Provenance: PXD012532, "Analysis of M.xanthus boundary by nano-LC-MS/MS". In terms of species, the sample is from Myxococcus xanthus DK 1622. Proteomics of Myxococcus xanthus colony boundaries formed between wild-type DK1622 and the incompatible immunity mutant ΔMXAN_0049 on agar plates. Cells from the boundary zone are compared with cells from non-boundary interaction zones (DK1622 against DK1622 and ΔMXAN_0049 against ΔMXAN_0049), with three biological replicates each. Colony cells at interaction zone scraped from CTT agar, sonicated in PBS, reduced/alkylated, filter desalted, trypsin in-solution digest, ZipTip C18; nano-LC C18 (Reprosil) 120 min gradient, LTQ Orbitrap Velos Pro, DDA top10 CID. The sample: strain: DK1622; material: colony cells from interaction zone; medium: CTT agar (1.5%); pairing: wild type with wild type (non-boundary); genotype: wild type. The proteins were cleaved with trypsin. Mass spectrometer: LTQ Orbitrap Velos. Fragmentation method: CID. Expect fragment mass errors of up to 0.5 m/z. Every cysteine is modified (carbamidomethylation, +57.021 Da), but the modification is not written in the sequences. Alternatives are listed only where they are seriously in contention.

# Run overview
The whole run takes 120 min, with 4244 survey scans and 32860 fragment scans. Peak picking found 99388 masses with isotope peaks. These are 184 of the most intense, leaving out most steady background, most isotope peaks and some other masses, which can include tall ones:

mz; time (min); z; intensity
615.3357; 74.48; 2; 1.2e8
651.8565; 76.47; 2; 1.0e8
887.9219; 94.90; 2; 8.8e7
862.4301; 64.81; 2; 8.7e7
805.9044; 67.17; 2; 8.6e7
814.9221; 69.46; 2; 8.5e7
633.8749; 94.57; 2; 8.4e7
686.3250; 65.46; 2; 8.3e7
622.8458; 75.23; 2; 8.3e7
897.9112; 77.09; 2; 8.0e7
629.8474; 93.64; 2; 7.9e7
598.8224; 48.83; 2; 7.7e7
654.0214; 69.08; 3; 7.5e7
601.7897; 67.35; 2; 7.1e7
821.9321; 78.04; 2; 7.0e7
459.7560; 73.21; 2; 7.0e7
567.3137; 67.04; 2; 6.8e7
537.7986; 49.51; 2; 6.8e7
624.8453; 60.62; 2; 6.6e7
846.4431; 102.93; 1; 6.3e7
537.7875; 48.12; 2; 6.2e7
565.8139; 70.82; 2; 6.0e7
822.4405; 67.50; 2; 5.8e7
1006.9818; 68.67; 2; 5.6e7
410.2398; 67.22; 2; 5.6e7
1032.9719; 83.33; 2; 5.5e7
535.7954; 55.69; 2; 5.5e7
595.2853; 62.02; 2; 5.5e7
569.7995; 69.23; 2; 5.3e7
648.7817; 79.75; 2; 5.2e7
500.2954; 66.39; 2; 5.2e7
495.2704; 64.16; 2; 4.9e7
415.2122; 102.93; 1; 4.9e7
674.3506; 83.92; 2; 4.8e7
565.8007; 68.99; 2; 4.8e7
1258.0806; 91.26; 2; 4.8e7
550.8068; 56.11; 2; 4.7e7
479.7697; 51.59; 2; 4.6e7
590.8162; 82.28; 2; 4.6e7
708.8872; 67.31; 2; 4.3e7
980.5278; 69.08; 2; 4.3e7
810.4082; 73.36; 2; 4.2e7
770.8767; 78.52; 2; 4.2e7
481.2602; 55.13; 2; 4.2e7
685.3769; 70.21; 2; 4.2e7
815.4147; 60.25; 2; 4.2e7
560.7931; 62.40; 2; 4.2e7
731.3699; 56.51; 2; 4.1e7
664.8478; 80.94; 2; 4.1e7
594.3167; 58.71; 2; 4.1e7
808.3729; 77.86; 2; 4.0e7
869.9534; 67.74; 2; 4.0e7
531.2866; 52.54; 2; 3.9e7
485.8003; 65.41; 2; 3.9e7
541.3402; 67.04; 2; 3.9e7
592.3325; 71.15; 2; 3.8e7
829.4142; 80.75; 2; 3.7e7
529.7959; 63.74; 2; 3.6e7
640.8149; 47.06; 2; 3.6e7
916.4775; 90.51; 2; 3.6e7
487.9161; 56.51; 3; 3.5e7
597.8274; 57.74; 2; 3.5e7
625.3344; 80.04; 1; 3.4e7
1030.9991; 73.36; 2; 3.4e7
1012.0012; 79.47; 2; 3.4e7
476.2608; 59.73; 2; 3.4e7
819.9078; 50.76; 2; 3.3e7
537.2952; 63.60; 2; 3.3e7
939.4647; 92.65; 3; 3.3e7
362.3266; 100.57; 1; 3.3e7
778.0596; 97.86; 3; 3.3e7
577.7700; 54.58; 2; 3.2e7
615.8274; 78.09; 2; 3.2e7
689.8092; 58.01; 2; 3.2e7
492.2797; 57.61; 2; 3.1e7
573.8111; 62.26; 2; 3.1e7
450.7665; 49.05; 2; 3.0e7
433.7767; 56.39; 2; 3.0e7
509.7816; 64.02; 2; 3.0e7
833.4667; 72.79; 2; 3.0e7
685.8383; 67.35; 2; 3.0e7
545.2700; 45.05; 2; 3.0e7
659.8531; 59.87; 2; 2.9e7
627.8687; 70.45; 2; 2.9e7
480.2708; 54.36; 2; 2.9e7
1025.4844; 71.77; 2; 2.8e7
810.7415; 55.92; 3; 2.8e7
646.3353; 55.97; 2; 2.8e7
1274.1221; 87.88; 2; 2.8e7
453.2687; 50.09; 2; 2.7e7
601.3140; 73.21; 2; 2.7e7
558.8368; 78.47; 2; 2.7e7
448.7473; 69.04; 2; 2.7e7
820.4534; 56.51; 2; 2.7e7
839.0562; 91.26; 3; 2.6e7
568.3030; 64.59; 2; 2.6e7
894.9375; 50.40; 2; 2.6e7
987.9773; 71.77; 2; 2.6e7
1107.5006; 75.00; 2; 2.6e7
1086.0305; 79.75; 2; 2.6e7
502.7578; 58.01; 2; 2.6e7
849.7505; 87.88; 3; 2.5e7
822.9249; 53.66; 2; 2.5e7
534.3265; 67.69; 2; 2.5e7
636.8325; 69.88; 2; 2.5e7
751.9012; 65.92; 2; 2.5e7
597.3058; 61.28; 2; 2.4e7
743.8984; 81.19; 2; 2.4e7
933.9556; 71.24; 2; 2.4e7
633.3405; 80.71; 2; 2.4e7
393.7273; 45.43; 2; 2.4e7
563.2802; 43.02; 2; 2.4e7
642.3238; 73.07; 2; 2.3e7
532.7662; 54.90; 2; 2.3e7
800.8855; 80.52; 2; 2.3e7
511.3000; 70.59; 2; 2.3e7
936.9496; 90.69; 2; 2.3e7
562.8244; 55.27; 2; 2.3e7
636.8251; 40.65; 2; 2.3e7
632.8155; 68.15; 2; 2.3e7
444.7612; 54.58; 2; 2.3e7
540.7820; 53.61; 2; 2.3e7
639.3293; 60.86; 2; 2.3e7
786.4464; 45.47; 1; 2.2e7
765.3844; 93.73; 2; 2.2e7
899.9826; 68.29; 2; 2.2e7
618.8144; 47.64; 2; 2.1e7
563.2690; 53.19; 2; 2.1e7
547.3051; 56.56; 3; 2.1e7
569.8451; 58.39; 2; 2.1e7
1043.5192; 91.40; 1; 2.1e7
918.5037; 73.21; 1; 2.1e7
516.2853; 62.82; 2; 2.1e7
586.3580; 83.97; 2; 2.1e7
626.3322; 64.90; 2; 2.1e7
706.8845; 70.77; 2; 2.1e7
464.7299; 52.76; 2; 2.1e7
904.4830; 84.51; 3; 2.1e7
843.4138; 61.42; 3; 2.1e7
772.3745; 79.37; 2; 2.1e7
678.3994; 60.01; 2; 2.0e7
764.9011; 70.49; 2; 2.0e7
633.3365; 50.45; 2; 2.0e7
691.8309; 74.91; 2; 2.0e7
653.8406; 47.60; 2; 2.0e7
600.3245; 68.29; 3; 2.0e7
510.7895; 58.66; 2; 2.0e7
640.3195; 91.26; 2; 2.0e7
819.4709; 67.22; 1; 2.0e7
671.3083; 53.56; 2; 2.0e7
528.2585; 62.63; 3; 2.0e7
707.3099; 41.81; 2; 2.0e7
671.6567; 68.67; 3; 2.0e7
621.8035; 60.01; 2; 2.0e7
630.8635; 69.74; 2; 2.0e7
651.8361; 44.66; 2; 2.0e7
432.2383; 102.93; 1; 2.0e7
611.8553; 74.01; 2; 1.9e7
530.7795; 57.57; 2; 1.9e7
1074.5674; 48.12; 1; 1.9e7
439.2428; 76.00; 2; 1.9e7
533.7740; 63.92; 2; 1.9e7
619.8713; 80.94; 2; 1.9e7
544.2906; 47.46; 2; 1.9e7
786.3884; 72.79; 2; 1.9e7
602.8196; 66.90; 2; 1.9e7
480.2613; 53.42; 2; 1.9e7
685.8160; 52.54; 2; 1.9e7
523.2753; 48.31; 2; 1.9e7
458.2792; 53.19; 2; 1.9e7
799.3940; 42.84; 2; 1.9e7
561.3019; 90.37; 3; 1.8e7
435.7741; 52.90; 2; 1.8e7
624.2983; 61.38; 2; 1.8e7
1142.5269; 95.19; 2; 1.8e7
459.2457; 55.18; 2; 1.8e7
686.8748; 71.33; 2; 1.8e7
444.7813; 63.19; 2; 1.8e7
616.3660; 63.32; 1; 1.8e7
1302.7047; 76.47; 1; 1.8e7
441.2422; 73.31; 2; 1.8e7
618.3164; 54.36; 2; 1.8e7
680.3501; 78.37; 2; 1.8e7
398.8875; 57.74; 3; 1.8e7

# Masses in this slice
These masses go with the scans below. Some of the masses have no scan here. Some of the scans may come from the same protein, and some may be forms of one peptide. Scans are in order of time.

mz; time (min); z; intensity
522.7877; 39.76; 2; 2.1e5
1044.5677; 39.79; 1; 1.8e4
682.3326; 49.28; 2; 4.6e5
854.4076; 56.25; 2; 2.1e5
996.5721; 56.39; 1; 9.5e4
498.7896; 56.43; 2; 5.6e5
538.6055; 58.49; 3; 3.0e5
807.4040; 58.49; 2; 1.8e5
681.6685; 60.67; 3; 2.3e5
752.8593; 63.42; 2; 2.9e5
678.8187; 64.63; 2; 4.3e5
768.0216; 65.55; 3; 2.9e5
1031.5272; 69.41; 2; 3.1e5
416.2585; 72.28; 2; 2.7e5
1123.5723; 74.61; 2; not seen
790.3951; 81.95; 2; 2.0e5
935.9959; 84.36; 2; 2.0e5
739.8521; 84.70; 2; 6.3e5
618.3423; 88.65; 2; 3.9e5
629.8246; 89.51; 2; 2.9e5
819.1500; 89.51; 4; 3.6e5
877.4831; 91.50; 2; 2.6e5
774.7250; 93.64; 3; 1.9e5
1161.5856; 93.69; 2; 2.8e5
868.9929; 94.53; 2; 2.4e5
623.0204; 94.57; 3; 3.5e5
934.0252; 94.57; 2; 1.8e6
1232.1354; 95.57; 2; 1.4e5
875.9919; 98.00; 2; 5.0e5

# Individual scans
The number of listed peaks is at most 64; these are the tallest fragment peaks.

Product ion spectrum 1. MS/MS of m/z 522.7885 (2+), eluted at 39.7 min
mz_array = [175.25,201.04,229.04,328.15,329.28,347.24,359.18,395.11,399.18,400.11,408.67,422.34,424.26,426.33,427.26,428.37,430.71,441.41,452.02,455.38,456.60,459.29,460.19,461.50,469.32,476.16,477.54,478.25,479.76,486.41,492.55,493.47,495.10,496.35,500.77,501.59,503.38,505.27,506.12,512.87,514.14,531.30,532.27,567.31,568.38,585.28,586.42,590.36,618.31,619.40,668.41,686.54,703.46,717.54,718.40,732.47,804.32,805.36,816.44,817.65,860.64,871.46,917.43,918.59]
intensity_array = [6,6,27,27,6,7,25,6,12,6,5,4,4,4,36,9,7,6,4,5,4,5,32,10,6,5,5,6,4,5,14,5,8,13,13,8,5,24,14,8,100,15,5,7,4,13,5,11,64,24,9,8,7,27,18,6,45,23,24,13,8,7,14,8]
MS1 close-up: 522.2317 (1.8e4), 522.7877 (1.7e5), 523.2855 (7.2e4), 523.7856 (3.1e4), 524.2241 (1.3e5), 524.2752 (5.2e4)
Top candidate: VEVVSATPSR 0.99
What each peak is:
y1	175.25
y3	359.18
y4	460.19
y5	531.30
y6	618.31
y8	816.44
y8++	408.67
b2	229.04
b3	328.15
b4	427.26
b6	585.28
b5-H2O	496.35
b6-H2O	567.31
b7-H2O	668.41
a2	201.04
a4	399.18
b4 isotope	428.37
y5 isotope	532.27
b6 isotope	586.42
y6 isotope	619.40

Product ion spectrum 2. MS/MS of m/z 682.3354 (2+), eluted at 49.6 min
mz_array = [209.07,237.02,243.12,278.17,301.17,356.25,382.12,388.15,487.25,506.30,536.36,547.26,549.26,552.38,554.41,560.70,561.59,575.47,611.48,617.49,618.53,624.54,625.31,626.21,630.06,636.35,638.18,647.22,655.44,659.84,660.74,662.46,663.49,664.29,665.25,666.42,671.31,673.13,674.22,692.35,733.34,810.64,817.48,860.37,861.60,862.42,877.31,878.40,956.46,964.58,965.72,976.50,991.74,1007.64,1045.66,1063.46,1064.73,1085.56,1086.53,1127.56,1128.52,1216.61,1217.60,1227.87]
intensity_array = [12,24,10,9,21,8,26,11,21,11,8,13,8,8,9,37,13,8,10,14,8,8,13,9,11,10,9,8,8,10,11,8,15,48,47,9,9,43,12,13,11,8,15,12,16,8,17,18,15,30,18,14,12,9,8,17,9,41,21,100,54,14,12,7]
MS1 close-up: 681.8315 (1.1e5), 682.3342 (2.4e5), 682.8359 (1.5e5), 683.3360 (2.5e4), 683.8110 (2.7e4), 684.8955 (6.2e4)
Top candidate: HVYFSQDVSPGK 0.99
What each peak is:
y3	301.17
y4	388.15
y5	487.25
y8	817.48
y9	964.58
y10	1127.56
b2	237.02
b4	547.26
b7	877.31
b8	976.50
b9	1063.46
b3-H2O	382.12
b7-NH3	860.37
a2	209.07
prec-H2O++	673.13
y9 isotope	965.72
y10 isotope	1128.52

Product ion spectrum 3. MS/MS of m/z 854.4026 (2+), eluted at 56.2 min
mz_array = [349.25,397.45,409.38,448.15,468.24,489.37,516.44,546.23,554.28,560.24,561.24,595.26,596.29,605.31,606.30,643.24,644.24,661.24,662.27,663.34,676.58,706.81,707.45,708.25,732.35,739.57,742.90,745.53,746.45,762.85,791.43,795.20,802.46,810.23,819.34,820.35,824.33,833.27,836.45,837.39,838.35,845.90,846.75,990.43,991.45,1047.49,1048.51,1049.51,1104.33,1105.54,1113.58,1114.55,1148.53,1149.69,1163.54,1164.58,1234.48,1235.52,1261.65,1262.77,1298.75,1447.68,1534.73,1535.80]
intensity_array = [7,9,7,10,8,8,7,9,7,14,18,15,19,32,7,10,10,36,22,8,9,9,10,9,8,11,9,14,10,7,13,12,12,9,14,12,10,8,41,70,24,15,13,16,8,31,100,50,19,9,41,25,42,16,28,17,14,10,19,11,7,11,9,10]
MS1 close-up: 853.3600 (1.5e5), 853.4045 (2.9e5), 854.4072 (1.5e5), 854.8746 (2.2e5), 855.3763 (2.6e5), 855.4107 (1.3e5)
Top candidate: unknown

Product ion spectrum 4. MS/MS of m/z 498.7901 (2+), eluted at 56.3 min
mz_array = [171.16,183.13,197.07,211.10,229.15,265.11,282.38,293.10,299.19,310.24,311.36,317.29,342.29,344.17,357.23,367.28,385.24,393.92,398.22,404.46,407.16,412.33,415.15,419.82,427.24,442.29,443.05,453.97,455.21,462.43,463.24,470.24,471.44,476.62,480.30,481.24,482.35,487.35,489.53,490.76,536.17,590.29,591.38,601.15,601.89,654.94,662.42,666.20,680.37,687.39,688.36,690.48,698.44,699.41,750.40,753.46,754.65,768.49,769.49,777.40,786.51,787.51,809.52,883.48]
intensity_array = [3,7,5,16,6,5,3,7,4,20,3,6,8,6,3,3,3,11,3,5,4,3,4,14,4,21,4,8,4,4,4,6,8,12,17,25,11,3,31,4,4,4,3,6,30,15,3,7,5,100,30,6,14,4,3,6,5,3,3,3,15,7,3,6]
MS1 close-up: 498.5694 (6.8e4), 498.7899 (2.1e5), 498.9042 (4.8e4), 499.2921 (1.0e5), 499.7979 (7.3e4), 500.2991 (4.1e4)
Top candidate: LPVPGTDGLK 0.85
What each peak is:
y3	317.29
y6	590.29
y7	687.39
y8	786.51
y8++	393.92
y9	883.48
y9++	442.29
b2	211.10
b3	310.24
b7	680.37
y3-H2O	299.19
y8-H2O	768.49
b7-H2O	662.42
a2	183.13
prec-H2O++	489.53
y7 isotope	688.36
y8 isotope	787.51

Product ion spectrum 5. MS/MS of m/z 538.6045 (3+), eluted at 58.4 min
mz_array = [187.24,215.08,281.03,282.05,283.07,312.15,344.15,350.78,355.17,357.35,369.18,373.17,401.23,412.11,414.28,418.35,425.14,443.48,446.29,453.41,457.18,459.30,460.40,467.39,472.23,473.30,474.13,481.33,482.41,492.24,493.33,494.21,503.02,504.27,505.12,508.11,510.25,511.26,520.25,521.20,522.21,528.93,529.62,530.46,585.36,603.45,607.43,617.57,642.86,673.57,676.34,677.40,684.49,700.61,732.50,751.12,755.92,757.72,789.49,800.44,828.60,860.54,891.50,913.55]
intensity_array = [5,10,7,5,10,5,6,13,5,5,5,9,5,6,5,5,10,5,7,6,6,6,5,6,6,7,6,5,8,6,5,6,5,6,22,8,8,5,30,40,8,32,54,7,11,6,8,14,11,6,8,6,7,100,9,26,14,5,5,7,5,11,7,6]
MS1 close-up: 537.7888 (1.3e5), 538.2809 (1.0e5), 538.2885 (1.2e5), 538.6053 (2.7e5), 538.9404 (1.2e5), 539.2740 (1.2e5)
Top candidate: LTDAQAQEFGALGHR 0.99
What each peak is:
y3	369.18
y4	482.41
y11++	607.43
y13++	700.61
y14++	751.12
b2	215.08
b4	401.23
a2	187.24
a4	373.17
y12++ or b13-H2O++	642.86

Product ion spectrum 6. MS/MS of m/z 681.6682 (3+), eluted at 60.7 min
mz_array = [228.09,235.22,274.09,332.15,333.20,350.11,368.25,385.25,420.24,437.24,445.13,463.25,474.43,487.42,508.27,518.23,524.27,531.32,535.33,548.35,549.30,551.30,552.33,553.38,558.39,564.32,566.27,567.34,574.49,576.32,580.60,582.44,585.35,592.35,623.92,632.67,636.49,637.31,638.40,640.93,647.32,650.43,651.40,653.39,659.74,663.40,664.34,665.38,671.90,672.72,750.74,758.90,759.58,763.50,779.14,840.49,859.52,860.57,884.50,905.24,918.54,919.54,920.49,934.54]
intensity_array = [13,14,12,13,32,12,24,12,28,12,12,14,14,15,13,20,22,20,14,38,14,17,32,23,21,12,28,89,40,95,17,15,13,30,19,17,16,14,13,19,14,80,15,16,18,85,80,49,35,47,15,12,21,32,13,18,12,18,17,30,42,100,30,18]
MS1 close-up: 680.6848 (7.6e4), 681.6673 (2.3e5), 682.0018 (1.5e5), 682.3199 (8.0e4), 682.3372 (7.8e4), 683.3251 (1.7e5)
Top candidate: SFEYNKDPNGQIYAIQR 0.99
What each peak is:
y4	487.42
y5	650.43
y6	763.50
y10++	580.60
y13++	758.90
y14++	840.49
y15++	905.24
b2	235.22
b6++	385.25
b7	884.50
b9++	548.35
b11++	640.93
b13++	779.14
y5 isotope	651.40

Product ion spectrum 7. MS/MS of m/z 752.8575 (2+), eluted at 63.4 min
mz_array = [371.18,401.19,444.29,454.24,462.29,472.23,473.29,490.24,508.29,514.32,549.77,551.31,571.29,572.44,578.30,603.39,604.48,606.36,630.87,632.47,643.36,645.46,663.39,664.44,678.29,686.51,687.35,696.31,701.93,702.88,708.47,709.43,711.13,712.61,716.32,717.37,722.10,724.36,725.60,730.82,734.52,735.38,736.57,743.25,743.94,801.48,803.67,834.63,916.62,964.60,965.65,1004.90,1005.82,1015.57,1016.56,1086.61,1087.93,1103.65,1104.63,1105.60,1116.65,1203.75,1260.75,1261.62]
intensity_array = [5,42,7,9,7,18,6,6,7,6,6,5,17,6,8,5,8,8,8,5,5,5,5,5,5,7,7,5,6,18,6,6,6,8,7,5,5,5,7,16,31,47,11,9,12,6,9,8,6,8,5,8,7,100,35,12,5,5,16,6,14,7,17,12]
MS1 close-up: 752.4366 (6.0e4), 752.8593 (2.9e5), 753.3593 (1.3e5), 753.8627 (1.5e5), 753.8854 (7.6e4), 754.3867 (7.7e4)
Top candidate: LMGSTPDTMGLPER 0.99
What each peak is:
y3	401.19
y4	514.32
y5	571.29
y9	1015.57
y10	1116.65
y11	1203.75
y12	1260.75
b5	490.24
b11	1104.63
b4-H2O	371.18
b5-H2O	472.23
b9-H2O	916.62
b11-H2O	1086.61
a5	462.29
y7 or b8	803.67
prec-H2O++	743.94
b5-H2O isotope	473.29
y5 isotope	572.44
y9 isotope	1016.56
b11 isotope	1105.60
y12 isotope	1261.62

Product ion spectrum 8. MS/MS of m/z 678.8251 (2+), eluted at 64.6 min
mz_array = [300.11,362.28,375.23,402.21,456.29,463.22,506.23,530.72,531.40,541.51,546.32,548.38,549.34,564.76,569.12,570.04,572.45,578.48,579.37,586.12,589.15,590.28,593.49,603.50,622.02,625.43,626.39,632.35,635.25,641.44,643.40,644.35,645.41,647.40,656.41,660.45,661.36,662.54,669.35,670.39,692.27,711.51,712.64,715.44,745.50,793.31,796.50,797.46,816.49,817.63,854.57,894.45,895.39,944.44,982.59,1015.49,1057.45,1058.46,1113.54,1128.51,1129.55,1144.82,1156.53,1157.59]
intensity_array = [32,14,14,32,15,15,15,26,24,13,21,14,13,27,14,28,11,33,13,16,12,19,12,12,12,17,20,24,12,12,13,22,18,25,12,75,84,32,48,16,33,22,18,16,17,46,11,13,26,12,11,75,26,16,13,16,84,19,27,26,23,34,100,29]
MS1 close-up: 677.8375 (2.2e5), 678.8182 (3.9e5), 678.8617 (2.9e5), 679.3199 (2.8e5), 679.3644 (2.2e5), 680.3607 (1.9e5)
Top candidate: SIVYTTWDDEK 0.90
What each peak is:
y4	506.23
y5	692.27
y6	793.31
y7	894.45
y8	1057.45
y9	1156.53
b3	300.11
b4	463.22
b5-H2O	546.32
b6-H2O	647.40
prec-H2O++	669.35
y7 isotope	895.39
y8 isotope	1058.46
y9 isotope	1157.59

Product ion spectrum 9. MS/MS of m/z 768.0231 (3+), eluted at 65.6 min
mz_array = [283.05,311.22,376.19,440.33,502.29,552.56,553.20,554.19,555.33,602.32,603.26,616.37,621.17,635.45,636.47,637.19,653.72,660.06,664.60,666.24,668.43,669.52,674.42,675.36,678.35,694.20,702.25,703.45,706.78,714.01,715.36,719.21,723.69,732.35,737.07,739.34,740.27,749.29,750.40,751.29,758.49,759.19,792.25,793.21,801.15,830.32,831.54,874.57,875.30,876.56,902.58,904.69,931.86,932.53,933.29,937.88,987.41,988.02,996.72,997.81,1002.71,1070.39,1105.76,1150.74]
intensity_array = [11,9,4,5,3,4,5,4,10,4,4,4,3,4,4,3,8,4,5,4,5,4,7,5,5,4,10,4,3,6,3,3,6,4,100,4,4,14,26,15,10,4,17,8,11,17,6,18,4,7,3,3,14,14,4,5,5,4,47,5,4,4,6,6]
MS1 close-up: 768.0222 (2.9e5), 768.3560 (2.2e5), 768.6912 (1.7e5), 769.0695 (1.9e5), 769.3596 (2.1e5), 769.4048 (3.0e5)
Top candidate: YFEDFQPGDVSEHGPHVVSR 0.99
What each peak is:
y11++	602.32
y12++	660.06
y14++	737.07
y15++	801.15
y16++	874.57
y17++	931.86
y18++	996.72
b2	311.22
b4	555.33
b5	702.25
b6	830.32
a2	283.05
y15-H2O++ or y15-NH3++	792.25

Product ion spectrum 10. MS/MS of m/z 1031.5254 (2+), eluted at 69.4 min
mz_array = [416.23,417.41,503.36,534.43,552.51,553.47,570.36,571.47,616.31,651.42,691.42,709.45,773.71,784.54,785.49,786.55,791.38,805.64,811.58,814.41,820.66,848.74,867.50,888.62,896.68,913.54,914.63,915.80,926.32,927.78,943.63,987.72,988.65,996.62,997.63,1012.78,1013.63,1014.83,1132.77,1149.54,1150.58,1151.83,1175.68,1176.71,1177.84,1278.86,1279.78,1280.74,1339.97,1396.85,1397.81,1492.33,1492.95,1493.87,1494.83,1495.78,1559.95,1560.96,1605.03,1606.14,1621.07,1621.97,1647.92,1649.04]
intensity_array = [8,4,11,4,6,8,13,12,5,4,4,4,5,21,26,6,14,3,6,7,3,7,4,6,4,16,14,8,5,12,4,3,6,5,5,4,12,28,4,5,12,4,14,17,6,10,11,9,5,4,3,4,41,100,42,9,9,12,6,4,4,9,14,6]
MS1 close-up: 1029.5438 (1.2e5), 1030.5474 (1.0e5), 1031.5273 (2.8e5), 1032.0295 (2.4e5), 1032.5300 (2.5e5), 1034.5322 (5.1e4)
Top candidate: VLTQQPGYYVEPALSPDGK 0.99
What each peak is:
y4	416.23
y5	503.36
y6	616.31
y8	784.54
y9	913.54
y10	1012.78
y11	1175.68
y14	1492.95
b5	570.36
b11	1278.86
b14	1559.95
b5-H2O	552.51
b5-NH3	553.47
b10-NH3	1132.77

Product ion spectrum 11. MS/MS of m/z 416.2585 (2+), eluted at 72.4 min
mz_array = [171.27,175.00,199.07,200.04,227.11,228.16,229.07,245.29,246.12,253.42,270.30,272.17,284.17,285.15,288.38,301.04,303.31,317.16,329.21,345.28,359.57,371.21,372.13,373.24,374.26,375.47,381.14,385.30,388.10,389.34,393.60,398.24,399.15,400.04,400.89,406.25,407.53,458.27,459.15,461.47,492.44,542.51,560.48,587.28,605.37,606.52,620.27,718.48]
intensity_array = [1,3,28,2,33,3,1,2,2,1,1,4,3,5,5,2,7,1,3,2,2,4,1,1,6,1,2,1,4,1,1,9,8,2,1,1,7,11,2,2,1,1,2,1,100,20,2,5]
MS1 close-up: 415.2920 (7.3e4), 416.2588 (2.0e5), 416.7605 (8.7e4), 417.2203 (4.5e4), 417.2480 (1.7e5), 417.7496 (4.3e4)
Top candidate: LLSFVPR 0.80; or LLFSVPR 0.10
The peaks leave doubt about the order of one residue pair.
What each peak is for the leading candidate:
y1	175.00
y2	272.17
y3	371.21
y5	605.37
y5++	303.31
y6	718.48
b2	227.11
a2	199.07
y3 isotope	372.13
y5 isotope	606.52

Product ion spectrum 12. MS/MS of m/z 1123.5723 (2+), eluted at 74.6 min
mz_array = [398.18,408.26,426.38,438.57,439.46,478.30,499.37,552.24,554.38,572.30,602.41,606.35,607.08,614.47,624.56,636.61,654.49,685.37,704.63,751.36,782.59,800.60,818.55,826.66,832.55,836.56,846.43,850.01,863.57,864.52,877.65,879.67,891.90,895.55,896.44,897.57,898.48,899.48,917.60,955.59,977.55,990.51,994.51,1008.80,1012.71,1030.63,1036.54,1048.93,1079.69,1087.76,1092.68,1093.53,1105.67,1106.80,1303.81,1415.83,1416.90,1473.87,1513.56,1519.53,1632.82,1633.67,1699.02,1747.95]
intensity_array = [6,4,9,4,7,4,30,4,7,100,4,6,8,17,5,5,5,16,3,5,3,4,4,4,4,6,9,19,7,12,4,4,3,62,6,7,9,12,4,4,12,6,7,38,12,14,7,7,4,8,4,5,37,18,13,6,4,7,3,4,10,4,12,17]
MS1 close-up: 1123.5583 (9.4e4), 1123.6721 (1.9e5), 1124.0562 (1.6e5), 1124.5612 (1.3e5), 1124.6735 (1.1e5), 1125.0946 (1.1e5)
Top candidate: MIDSTPQGLYQGEVIDPQVR 0.90
What each peak is:
y4	499.37
y5	614.47
y7	826.66
y8	955.59
y9	1012.71
y11	1303.81
y13	1473.87
y15	1699.02
y15++	850.01
b15	1632.82
b16	1747.95
b15 isotope	1633.67

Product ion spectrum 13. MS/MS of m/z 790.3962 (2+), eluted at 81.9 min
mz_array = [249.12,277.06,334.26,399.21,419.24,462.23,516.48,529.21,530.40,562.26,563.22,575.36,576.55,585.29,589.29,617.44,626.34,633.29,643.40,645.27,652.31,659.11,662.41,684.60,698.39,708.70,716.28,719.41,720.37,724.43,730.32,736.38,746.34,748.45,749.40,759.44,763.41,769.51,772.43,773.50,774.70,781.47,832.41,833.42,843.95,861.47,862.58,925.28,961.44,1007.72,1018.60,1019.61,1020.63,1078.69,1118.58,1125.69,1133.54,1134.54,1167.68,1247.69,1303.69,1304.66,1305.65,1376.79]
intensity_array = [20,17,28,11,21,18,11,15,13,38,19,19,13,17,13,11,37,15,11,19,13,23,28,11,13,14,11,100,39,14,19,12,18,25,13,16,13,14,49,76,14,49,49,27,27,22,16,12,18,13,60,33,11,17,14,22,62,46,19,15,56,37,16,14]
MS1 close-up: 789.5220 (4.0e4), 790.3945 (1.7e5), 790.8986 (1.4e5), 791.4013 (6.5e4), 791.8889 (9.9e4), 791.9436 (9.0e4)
Top candidate: YLGLDGEIGSLEEGK 0.99
What each peak is:
y4	462.23
y5	575.36
y6	662.41
y7	719.41
y8	832.41
y9	961.44
y10	1018.60
y11	1133.54
y13	1303.69
y13++	652.31
b2	277.06
b3	334.26
b5	562.26
b7	748.45
b8	861.47
b11	1118.58
b12	1247.69
b13	1376.79
b7-H2O	730.32
a2	249.12
a4	419.24
prec-H2O++	781.47
b5 isotope	563.22
y7 isotope	720.37
b7 isotope	749.40
y8 isotope	833.42
b8 isotope	862.58
y10 isotope	1019.61
y11 isotope	1134.54
y13 isotope	1304.66

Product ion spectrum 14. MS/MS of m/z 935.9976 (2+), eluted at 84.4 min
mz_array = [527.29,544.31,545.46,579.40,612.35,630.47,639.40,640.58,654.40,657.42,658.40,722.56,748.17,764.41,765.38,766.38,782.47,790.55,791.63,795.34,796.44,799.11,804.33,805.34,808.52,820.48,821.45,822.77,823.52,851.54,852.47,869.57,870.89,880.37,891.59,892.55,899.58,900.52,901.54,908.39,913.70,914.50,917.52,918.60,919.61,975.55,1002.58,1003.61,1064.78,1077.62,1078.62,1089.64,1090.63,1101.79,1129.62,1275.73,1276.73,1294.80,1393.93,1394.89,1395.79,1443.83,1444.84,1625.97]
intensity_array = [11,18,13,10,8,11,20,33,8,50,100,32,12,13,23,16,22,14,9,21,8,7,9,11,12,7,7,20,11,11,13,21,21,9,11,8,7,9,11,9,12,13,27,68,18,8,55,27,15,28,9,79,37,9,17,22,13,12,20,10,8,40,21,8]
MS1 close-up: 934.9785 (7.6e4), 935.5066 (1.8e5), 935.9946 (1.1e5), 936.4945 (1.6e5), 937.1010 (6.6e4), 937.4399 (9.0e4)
Top candidate: LLNSPAWSPDGQFIVAR 0.99
What each peak is:
y7	790.55
y9	1002.58
y10	1089.64
y11	1275.73
y13	1443.83
y13++	722.56
b7	782.47
b8	869.57
b15	1625.97
b6-NH3	579.40
b7-H2O	764.41
b7-NH3	765.38
b8-H2O	851.54
b8-NH3	852.47
y7 isotope	791.63
y9 isotope	1003.61
y10 isotope	1090.63
y11 isotope	1276.73
y13 isotope	1444.84

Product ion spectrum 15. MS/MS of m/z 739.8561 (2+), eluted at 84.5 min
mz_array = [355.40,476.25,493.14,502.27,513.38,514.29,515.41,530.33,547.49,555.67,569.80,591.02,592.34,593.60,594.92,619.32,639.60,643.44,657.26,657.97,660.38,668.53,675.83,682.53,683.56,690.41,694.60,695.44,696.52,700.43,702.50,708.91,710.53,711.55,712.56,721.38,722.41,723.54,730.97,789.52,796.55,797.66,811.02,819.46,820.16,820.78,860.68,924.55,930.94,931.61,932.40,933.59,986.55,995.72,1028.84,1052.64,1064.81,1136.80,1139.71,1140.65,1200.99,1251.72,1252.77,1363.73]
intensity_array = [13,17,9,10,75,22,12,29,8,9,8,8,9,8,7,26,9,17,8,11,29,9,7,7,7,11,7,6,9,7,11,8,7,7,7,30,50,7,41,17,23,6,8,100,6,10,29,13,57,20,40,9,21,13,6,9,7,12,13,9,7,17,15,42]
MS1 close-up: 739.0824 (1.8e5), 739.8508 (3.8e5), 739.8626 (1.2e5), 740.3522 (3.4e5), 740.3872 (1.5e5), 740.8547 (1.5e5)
Top candidate: QVDGFIPMDMAVR 0.99
What each peak is:
y4	476.25
y6	722.41
y7	819.46
y8	932.40
y11	1251.72
y12++	675.83
b5	547.49
b6	660.38
b5-NH3	530.33
b6-NH3	643.44
b9-NH3	986.55
prec-H2O++	730.97
y6 isotope	723.54
y8 isotope	933.59
y11 isotope	1252.77

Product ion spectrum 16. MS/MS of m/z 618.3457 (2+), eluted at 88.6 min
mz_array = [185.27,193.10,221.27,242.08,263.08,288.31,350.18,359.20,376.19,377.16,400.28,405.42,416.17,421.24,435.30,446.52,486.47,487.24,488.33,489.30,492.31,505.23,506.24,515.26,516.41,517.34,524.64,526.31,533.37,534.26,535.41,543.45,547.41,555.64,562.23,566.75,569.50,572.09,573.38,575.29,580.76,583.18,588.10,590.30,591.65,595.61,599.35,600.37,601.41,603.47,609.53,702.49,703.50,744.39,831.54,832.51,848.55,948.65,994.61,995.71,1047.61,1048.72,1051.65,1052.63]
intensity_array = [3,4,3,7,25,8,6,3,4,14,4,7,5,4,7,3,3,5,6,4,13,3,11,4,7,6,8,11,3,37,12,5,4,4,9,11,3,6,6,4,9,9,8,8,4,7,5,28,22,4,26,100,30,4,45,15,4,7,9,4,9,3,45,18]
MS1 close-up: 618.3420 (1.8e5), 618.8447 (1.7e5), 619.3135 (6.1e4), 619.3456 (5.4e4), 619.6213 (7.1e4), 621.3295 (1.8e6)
Top candidate: ALGYEPLGFLR 0.99
What each peak is:
y2	288.31
y3	435.30
y4	492.31
y6	702.49
y7	831.54
y8	994.61
y9	1051.65
y9++	526.31
y10++	583.18
b2	185.27
b3	242.08
b4	405.42
b5	534.26
b7	744.39
b9	948.65
prec-H2O++	609.53
b5 isotope	535.41
y6 isotope	703.50
y7 isotope	832.51
y8 isotope	995.71
y9 isotope	1052.63

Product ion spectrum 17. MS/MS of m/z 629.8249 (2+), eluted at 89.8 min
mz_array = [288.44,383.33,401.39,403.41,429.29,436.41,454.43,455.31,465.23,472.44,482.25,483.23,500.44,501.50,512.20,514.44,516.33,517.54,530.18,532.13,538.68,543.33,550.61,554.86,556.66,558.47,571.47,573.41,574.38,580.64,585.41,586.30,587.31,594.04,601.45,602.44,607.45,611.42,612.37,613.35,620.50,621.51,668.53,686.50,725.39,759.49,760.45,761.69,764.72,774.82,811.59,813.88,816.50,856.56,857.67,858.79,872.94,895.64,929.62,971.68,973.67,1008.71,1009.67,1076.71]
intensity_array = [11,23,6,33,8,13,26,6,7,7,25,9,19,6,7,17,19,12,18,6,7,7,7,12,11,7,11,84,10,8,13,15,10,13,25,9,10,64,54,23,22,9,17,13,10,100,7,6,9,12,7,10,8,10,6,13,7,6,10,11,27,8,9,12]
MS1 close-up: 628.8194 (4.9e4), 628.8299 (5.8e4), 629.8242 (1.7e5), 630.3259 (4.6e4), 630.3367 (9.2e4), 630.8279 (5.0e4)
Top candidate: EGVDVWGIDLR 0.99
What each peak is:
y2	288.44
y3	403.41
y4	516.33
y5	573.41
y6	759.49
y7	858.79
y8	973.67
b4	401.39
b5	500.44
b6	686.50
b8	856.56
b9	971.68
b4-H2O	383.33
b5-H2O	482.25
b6-H2O	668.53
b7-H2O	725.39
a5	472.44
b5-H2O isotope	483.23
b5 isotope	501.50
y5 isotope	574.38
y6 isotope	760.45
b8 isotope	857.67

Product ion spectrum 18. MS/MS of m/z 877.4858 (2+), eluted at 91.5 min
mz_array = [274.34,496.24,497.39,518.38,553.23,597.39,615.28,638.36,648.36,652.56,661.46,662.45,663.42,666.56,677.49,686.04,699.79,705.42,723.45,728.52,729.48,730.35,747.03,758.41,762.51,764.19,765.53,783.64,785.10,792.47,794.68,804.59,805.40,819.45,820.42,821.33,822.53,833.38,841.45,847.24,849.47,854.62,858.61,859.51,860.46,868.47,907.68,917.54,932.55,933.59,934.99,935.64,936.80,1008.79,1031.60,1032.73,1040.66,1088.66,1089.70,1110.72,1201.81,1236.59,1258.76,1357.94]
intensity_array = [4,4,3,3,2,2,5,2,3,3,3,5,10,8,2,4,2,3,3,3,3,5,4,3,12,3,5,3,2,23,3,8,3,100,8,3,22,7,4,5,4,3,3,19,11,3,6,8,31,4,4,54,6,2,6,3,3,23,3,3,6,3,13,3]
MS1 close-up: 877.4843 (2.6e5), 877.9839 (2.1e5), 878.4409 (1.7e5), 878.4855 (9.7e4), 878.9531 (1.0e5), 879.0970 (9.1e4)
Top candidate: GLPEVGLGVIPGFGGTQR 0.99
What each peak is:
y5	518.38
y8	819.45
y9	932.55
y10	1031.60
y11	1088.66
y12	1201.81
y13	1258.76
y14	1357.94
y16++	792.47
b5	496.24
b6	553.23
b7	666.56
b8	723.45
b9	822.53
b10	935.64
b12	1089.70
b9-H2O	804.59
b10-H2O	917.54
a7	638.36
b9-H2O isotope	805.40
y8 isotope	820.42
y9 isotope	933.59
b10 isotope	936.80

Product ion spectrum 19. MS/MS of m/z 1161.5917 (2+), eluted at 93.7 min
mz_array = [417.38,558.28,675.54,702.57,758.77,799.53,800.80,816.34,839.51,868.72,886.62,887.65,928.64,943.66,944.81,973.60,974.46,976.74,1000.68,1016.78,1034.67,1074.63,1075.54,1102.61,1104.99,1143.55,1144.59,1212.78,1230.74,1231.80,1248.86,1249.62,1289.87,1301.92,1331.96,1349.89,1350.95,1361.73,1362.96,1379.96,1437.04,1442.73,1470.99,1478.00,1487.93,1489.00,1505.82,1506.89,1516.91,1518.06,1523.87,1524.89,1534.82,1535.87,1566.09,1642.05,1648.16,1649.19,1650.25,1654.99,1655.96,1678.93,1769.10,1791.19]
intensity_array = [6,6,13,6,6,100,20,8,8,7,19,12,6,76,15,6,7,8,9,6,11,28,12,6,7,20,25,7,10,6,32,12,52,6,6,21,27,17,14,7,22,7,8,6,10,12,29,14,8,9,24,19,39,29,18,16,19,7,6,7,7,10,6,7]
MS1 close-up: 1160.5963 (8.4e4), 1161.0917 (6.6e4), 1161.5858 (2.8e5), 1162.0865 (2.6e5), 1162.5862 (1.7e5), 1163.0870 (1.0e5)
Top candidate: LLVDSFLGQTSSMGSPGLDELR 0.99
What each peak is:
y3	417.38
y6	702.57
y7	799.53
y8	886.62
y9	943.66
y13	1349.89
y14	1478.00
y15	1534.82
y16	1648.16
b6	675.54
b9	973.60
b13	1379.96
b14	1437.04
b15	1523.87
b18	1791.19
y8-H2O	868.72
y13-H2O	1331.96
y15-H2O	1516.91
b13-H2O	1361.73
b15-H2O	1505.82
y10 or b10	1074.63
y11-NH3 or b11-NH3	1144.59
b12-H2O or y12-H2O	1230.74
y12 or b12	1248.86
y8 isotope	887.65
y9 isotope	944.81
b15 isotope	1524.89
y15 isotope	1535.87
y16 isotope	1649.19

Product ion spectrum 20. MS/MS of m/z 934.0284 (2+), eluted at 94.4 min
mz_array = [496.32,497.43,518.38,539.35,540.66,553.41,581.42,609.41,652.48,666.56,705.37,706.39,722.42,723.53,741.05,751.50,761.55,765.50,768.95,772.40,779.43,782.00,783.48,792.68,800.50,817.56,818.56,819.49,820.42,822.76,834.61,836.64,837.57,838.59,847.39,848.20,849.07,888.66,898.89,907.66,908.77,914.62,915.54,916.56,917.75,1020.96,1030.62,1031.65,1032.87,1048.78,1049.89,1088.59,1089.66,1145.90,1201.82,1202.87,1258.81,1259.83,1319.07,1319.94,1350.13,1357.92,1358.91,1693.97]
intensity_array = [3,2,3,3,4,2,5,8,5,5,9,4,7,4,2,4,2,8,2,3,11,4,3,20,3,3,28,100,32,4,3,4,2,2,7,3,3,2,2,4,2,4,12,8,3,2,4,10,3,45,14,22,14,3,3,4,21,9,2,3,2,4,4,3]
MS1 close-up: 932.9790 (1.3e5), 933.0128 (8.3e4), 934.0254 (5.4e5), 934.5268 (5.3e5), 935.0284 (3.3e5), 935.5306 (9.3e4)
Relative to scan 18, the neutral mass is about 113.09 Da heavier. Shared peaks include that scan's y5, y8, y10, y11, y12, y13, y14 and y16++. Shifted by that mass: scan 18's b5 to 609.41 (b6 here), b6 to 666.56 (b7 here), b7 to 779.43 (b8 here), b8 to 836.64 (b9 here), b10 to 1048.78 (b11 here).
Top candidate: LGLPEVGLGVIPGFGGTQR 0.99
What each peak is:
y5	518.38
y7	722.42
y8	819.49
y10	1031.65
y11	1088.59
y12	1201.82
y13	1258.81
y14	1357.92
y16++	792.68
y17++	849.07
b6	609.41
b7	666.56
b8	779.43
b9	836.64
b11	1048.78
b12	1145.90
b13	1202.87
y7-NH3	705.37
y9-H2O	914.62
y9-NH3	915.54
b8-H2O	761.55
b9-H2O	818.56
b11-H2O	1030.62
a6	581.42
a8	751.50
a10	907.66
y7-NH3 isotope	706.39
y7 isotope	723.53
y8 isotope	820.42
b9 isotope	837.57
y9-NH3 isotope	916.56
b11 isotope	1049.89
y11 isotope	1089.66
y13 isotope	1259.83
y14 isotope	1358.91

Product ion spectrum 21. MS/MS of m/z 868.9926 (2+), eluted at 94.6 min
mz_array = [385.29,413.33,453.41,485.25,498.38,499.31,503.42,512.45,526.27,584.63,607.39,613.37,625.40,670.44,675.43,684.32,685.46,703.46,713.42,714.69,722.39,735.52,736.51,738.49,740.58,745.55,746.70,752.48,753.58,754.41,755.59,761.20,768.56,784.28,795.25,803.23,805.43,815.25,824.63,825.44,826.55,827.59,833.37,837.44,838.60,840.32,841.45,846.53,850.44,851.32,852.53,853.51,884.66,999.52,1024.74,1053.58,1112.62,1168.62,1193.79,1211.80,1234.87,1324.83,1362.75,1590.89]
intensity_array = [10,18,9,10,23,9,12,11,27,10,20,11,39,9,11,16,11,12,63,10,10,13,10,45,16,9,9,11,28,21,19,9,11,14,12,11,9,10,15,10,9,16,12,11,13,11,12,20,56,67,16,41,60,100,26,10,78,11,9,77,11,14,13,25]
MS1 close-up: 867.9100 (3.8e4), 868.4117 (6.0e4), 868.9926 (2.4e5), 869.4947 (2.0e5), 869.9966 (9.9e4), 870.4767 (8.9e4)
Top candidate: LADLIVLDGNPLQDLK 0.99
What each peak is:
y4	503.42
y6	713.42
y7	827.59
y8	884.66
y9	999.52
y10	1112.62
y11	1211.80
y12	1324.83
b4	413.33
b5	526.27
b6	625.40
b7	738.49
b8	853.51
b13	1362.75
b15	1590.89
y4-H2O	485.25
b6-H2O	607.39
a4	385.29
a5	498.38

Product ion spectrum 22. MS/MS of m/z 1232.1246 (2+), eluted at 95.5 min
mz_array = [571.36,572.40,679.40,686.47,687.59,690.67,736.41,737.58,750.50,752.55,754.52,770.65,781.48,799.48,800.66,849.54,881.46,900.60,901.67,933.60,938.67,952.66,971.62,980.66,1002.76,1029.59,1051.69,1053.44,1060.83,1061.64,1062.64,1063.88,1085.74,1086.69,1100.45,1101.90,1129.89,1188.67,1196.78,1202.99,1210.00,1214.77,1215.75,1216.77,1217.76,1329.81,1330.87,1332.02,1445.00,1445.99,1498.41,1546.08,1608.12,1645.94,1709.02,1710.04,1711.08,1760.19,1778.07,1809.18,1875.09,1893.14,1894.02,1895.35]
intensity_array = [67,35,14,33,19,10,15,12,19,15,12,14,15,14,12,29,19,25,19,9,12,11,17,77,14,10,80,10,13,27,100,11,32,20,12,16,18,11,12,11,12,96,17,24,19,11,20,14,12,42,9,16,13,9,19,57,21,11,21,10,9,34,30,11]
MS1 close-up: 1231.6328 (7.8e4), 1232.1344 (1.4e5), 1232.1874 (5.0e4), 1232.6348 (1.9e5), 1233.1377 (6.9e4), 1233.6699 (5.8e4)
Top candidate: AGTLPSQVTYDLMN(+0.98)ATLDPTVVR 0.90
What each peak is:
y5	571.36
y6	686.47
y7	799.48
y8	900.60
y9	971.62
y12	1330.87
y13	1445.99
y15	1710.04
y16	1809.18
y22++	1196.78
b8	754.52
b17	1778.07
b18	1893.14
b8-H2O	736.41
b18-H2O	1875.09
y6 isotope	687.59
y12 isotope	1332.02
y15 isotope	1711.08
b18 isotope	1894.02

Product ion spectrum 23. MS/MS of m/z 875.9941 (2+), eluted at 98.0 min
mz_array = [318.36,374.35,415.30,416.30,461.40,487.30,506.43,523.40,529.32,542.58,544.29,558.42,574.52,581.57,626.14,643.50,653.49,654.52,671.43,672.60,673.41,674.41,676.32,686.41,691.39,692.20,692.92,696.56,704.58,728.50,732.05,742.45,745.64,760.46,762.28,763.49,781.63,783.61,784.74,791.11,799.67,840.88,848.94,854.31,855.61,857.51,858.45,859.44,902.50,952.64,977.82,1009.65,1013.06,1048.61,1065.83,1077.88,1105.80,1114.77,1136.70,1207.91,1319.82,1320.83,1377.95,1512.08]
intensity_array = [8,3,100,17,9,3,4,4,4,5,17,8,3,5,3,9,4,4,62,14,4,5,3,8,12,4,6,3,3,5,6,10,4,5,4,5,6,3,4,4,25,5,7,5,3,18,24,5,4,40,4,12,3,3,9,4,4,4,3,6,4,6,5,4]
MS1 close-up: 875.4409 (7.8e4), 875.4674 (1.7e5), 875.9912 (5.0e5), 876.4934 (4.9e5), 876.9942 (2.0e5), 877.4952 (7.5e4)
Top candidate: VMAALEALPIPTIAAVNG 0.90
What each peak is:
y6	544.29
y8	742.45
y9	855.61
y10	952.64
y11	1065.83
y12	1136.70
b7	686.41
b8	799.67
b10	1009.65
b13	1320.83
y11-NH3	1048.61

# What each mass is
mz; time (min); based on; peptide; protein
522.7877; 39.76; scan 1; VEVVSATPSR; MaoC domain protein (Q1DAQ4)
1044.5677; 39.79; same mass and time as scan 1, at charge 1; VEVVSATPSR; MaoC domain protein (Q1DAQ4)
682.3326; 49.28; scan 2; HVYFSQDVSPGK; WD40-like repeat/amidohydrolase domain protein (Q1DG65)
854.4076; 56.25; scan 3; no label; -
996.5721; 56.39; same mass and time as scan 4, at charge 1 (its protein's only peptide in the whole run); LPVPGTDGLK; Na(+)/H(+) antiporter subunit B (A0AAE6G1C4) (rests on one peptide)
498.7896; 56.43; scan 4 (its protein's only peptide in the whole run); LPVPGTDGLK; Na(+)/H(+) antiporter subunit B (A0AAE6G1C4) (rests on one peptide)
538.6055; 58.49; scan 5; LTDAQAQEFGALGHR; crt
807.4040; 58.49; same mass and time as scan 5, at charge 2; LTDAQAQEFGALGHR; crt
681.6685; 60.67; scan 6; SFEYNKDPNGQIYAIQR; WD40-like repeat/amidohydrolase domain protein (Q1DG65)
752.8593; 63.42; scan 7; LMGSTPDTMGLPER; Lipoprotein (Q1D8A9)
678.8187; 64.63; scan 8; SIVYTTWDDEK; WD40-like repeat/amidohydrolase domain protein (Q1DG65)
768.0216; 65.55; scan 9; YFEDFQPGDVSEHGPHVVSR; MaoC domain protein (Q1DAQ4)
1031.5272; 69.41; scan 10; VLTQQPGYYVEPALSPDGK; WD40-like repeat/amidohydrolase domain protein (Q1DG65)
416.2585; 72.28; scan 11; LLSFVPR (uncertain); WD40-like repeat/amidohydrolase domain protein (Q1DG65), if the peptide is right
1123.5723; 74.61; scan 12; MIDSTPQGLYQGEVIDPQVR; Phosphoribosyltransferase domain-containing protein (Q1D298)
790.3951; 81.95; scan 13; YLGLDGEIGSLEEGK; WD40-like repeat/amidohydrolase domain protein (Q1DG65)
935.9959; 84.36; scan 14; LLNSPAWSPDGQFIVAR; WD40-like repeat/amidohydrolase domain protein (Q1DG65)
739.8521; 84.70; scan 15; QVDGFIPMDMAVR; Lipoprotein (Q1D8A9)
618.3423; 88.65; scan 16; ALGYEPLGFLR; Fatty oxidation complex, beta subunit (Q1D1F1)
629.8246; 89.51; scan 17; EGVDVWGIDLR; Lipoprotein (Q1D8A9)
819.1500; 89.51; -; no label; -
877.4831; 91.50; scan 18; GLPEVGLGVIPGFGGTQR; crt
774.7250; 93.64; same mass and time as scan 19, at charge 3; LLVDSFLGQTSSMGSPGLDELR; MaoC domain protein (Q1DAQ4)
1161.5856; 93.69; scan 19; LLVDSFLGQTSSMGSPGLDELR; MaoC domain protein (Q1DAQ4)
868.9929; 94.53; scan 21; LADLIVLDGNPLQDLK; WD40-like repeat/amidohydrolase domain protein (Q1DG65)
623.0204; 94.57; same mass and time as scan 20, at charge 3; LGLPEVGLGVIPGFGGTQR; crt
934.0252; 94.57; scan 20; LGLPEVGLGVIPGFGGTQR; crt
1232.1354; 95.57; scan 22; AGTLPSQVTYDLMN(+0.98)ATLDPTVVR; Phosphoribosyltransferase domain-containing protein (Q1D298)
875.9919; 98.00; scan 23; VMAALEALPIPTIAAVNG; crt

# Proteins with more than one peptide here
- Scans 1, 9 and 19: 3 peptides of MaoC domain protein (MXAN_2040, Q1DAQ4). These scans cover residues 3-22, 66-87 and 102-111 of its 146 residues.
- Scans 2, 6, 8, 10, 13, 14 and 21: 7 peptides of WD40-like repeat/amidohydrolase domain protein (MXAN_0075, Q1DG65). These scans cover residues 104-120, 168-196, 384-394, 410-428 and 970-1000 of its 1057 residues. Scan 11 may belong here too.
- Scans 5, 18, 20 and 23: 4 peptides of 3-hydroxybutyryl-CoA dehydratase (crt, Q1D5U2). These scans cover residues 72-104 and 128-146 of its 258 residues.
- Scans 7, 15 and 17: 3 peptides of Lipoprotein (MXAN_2903, Q1D8A9). These scans cover residues 217-227, 302-314 and 414-427 of its 545 residues.
- Scans 12 and 22: 2 peptides of Phosphoribosyltransferase domain-containing protein (MXAN_5071, Q1D298). These scans cover residues 80-99 and 108-130 of its 271 residues.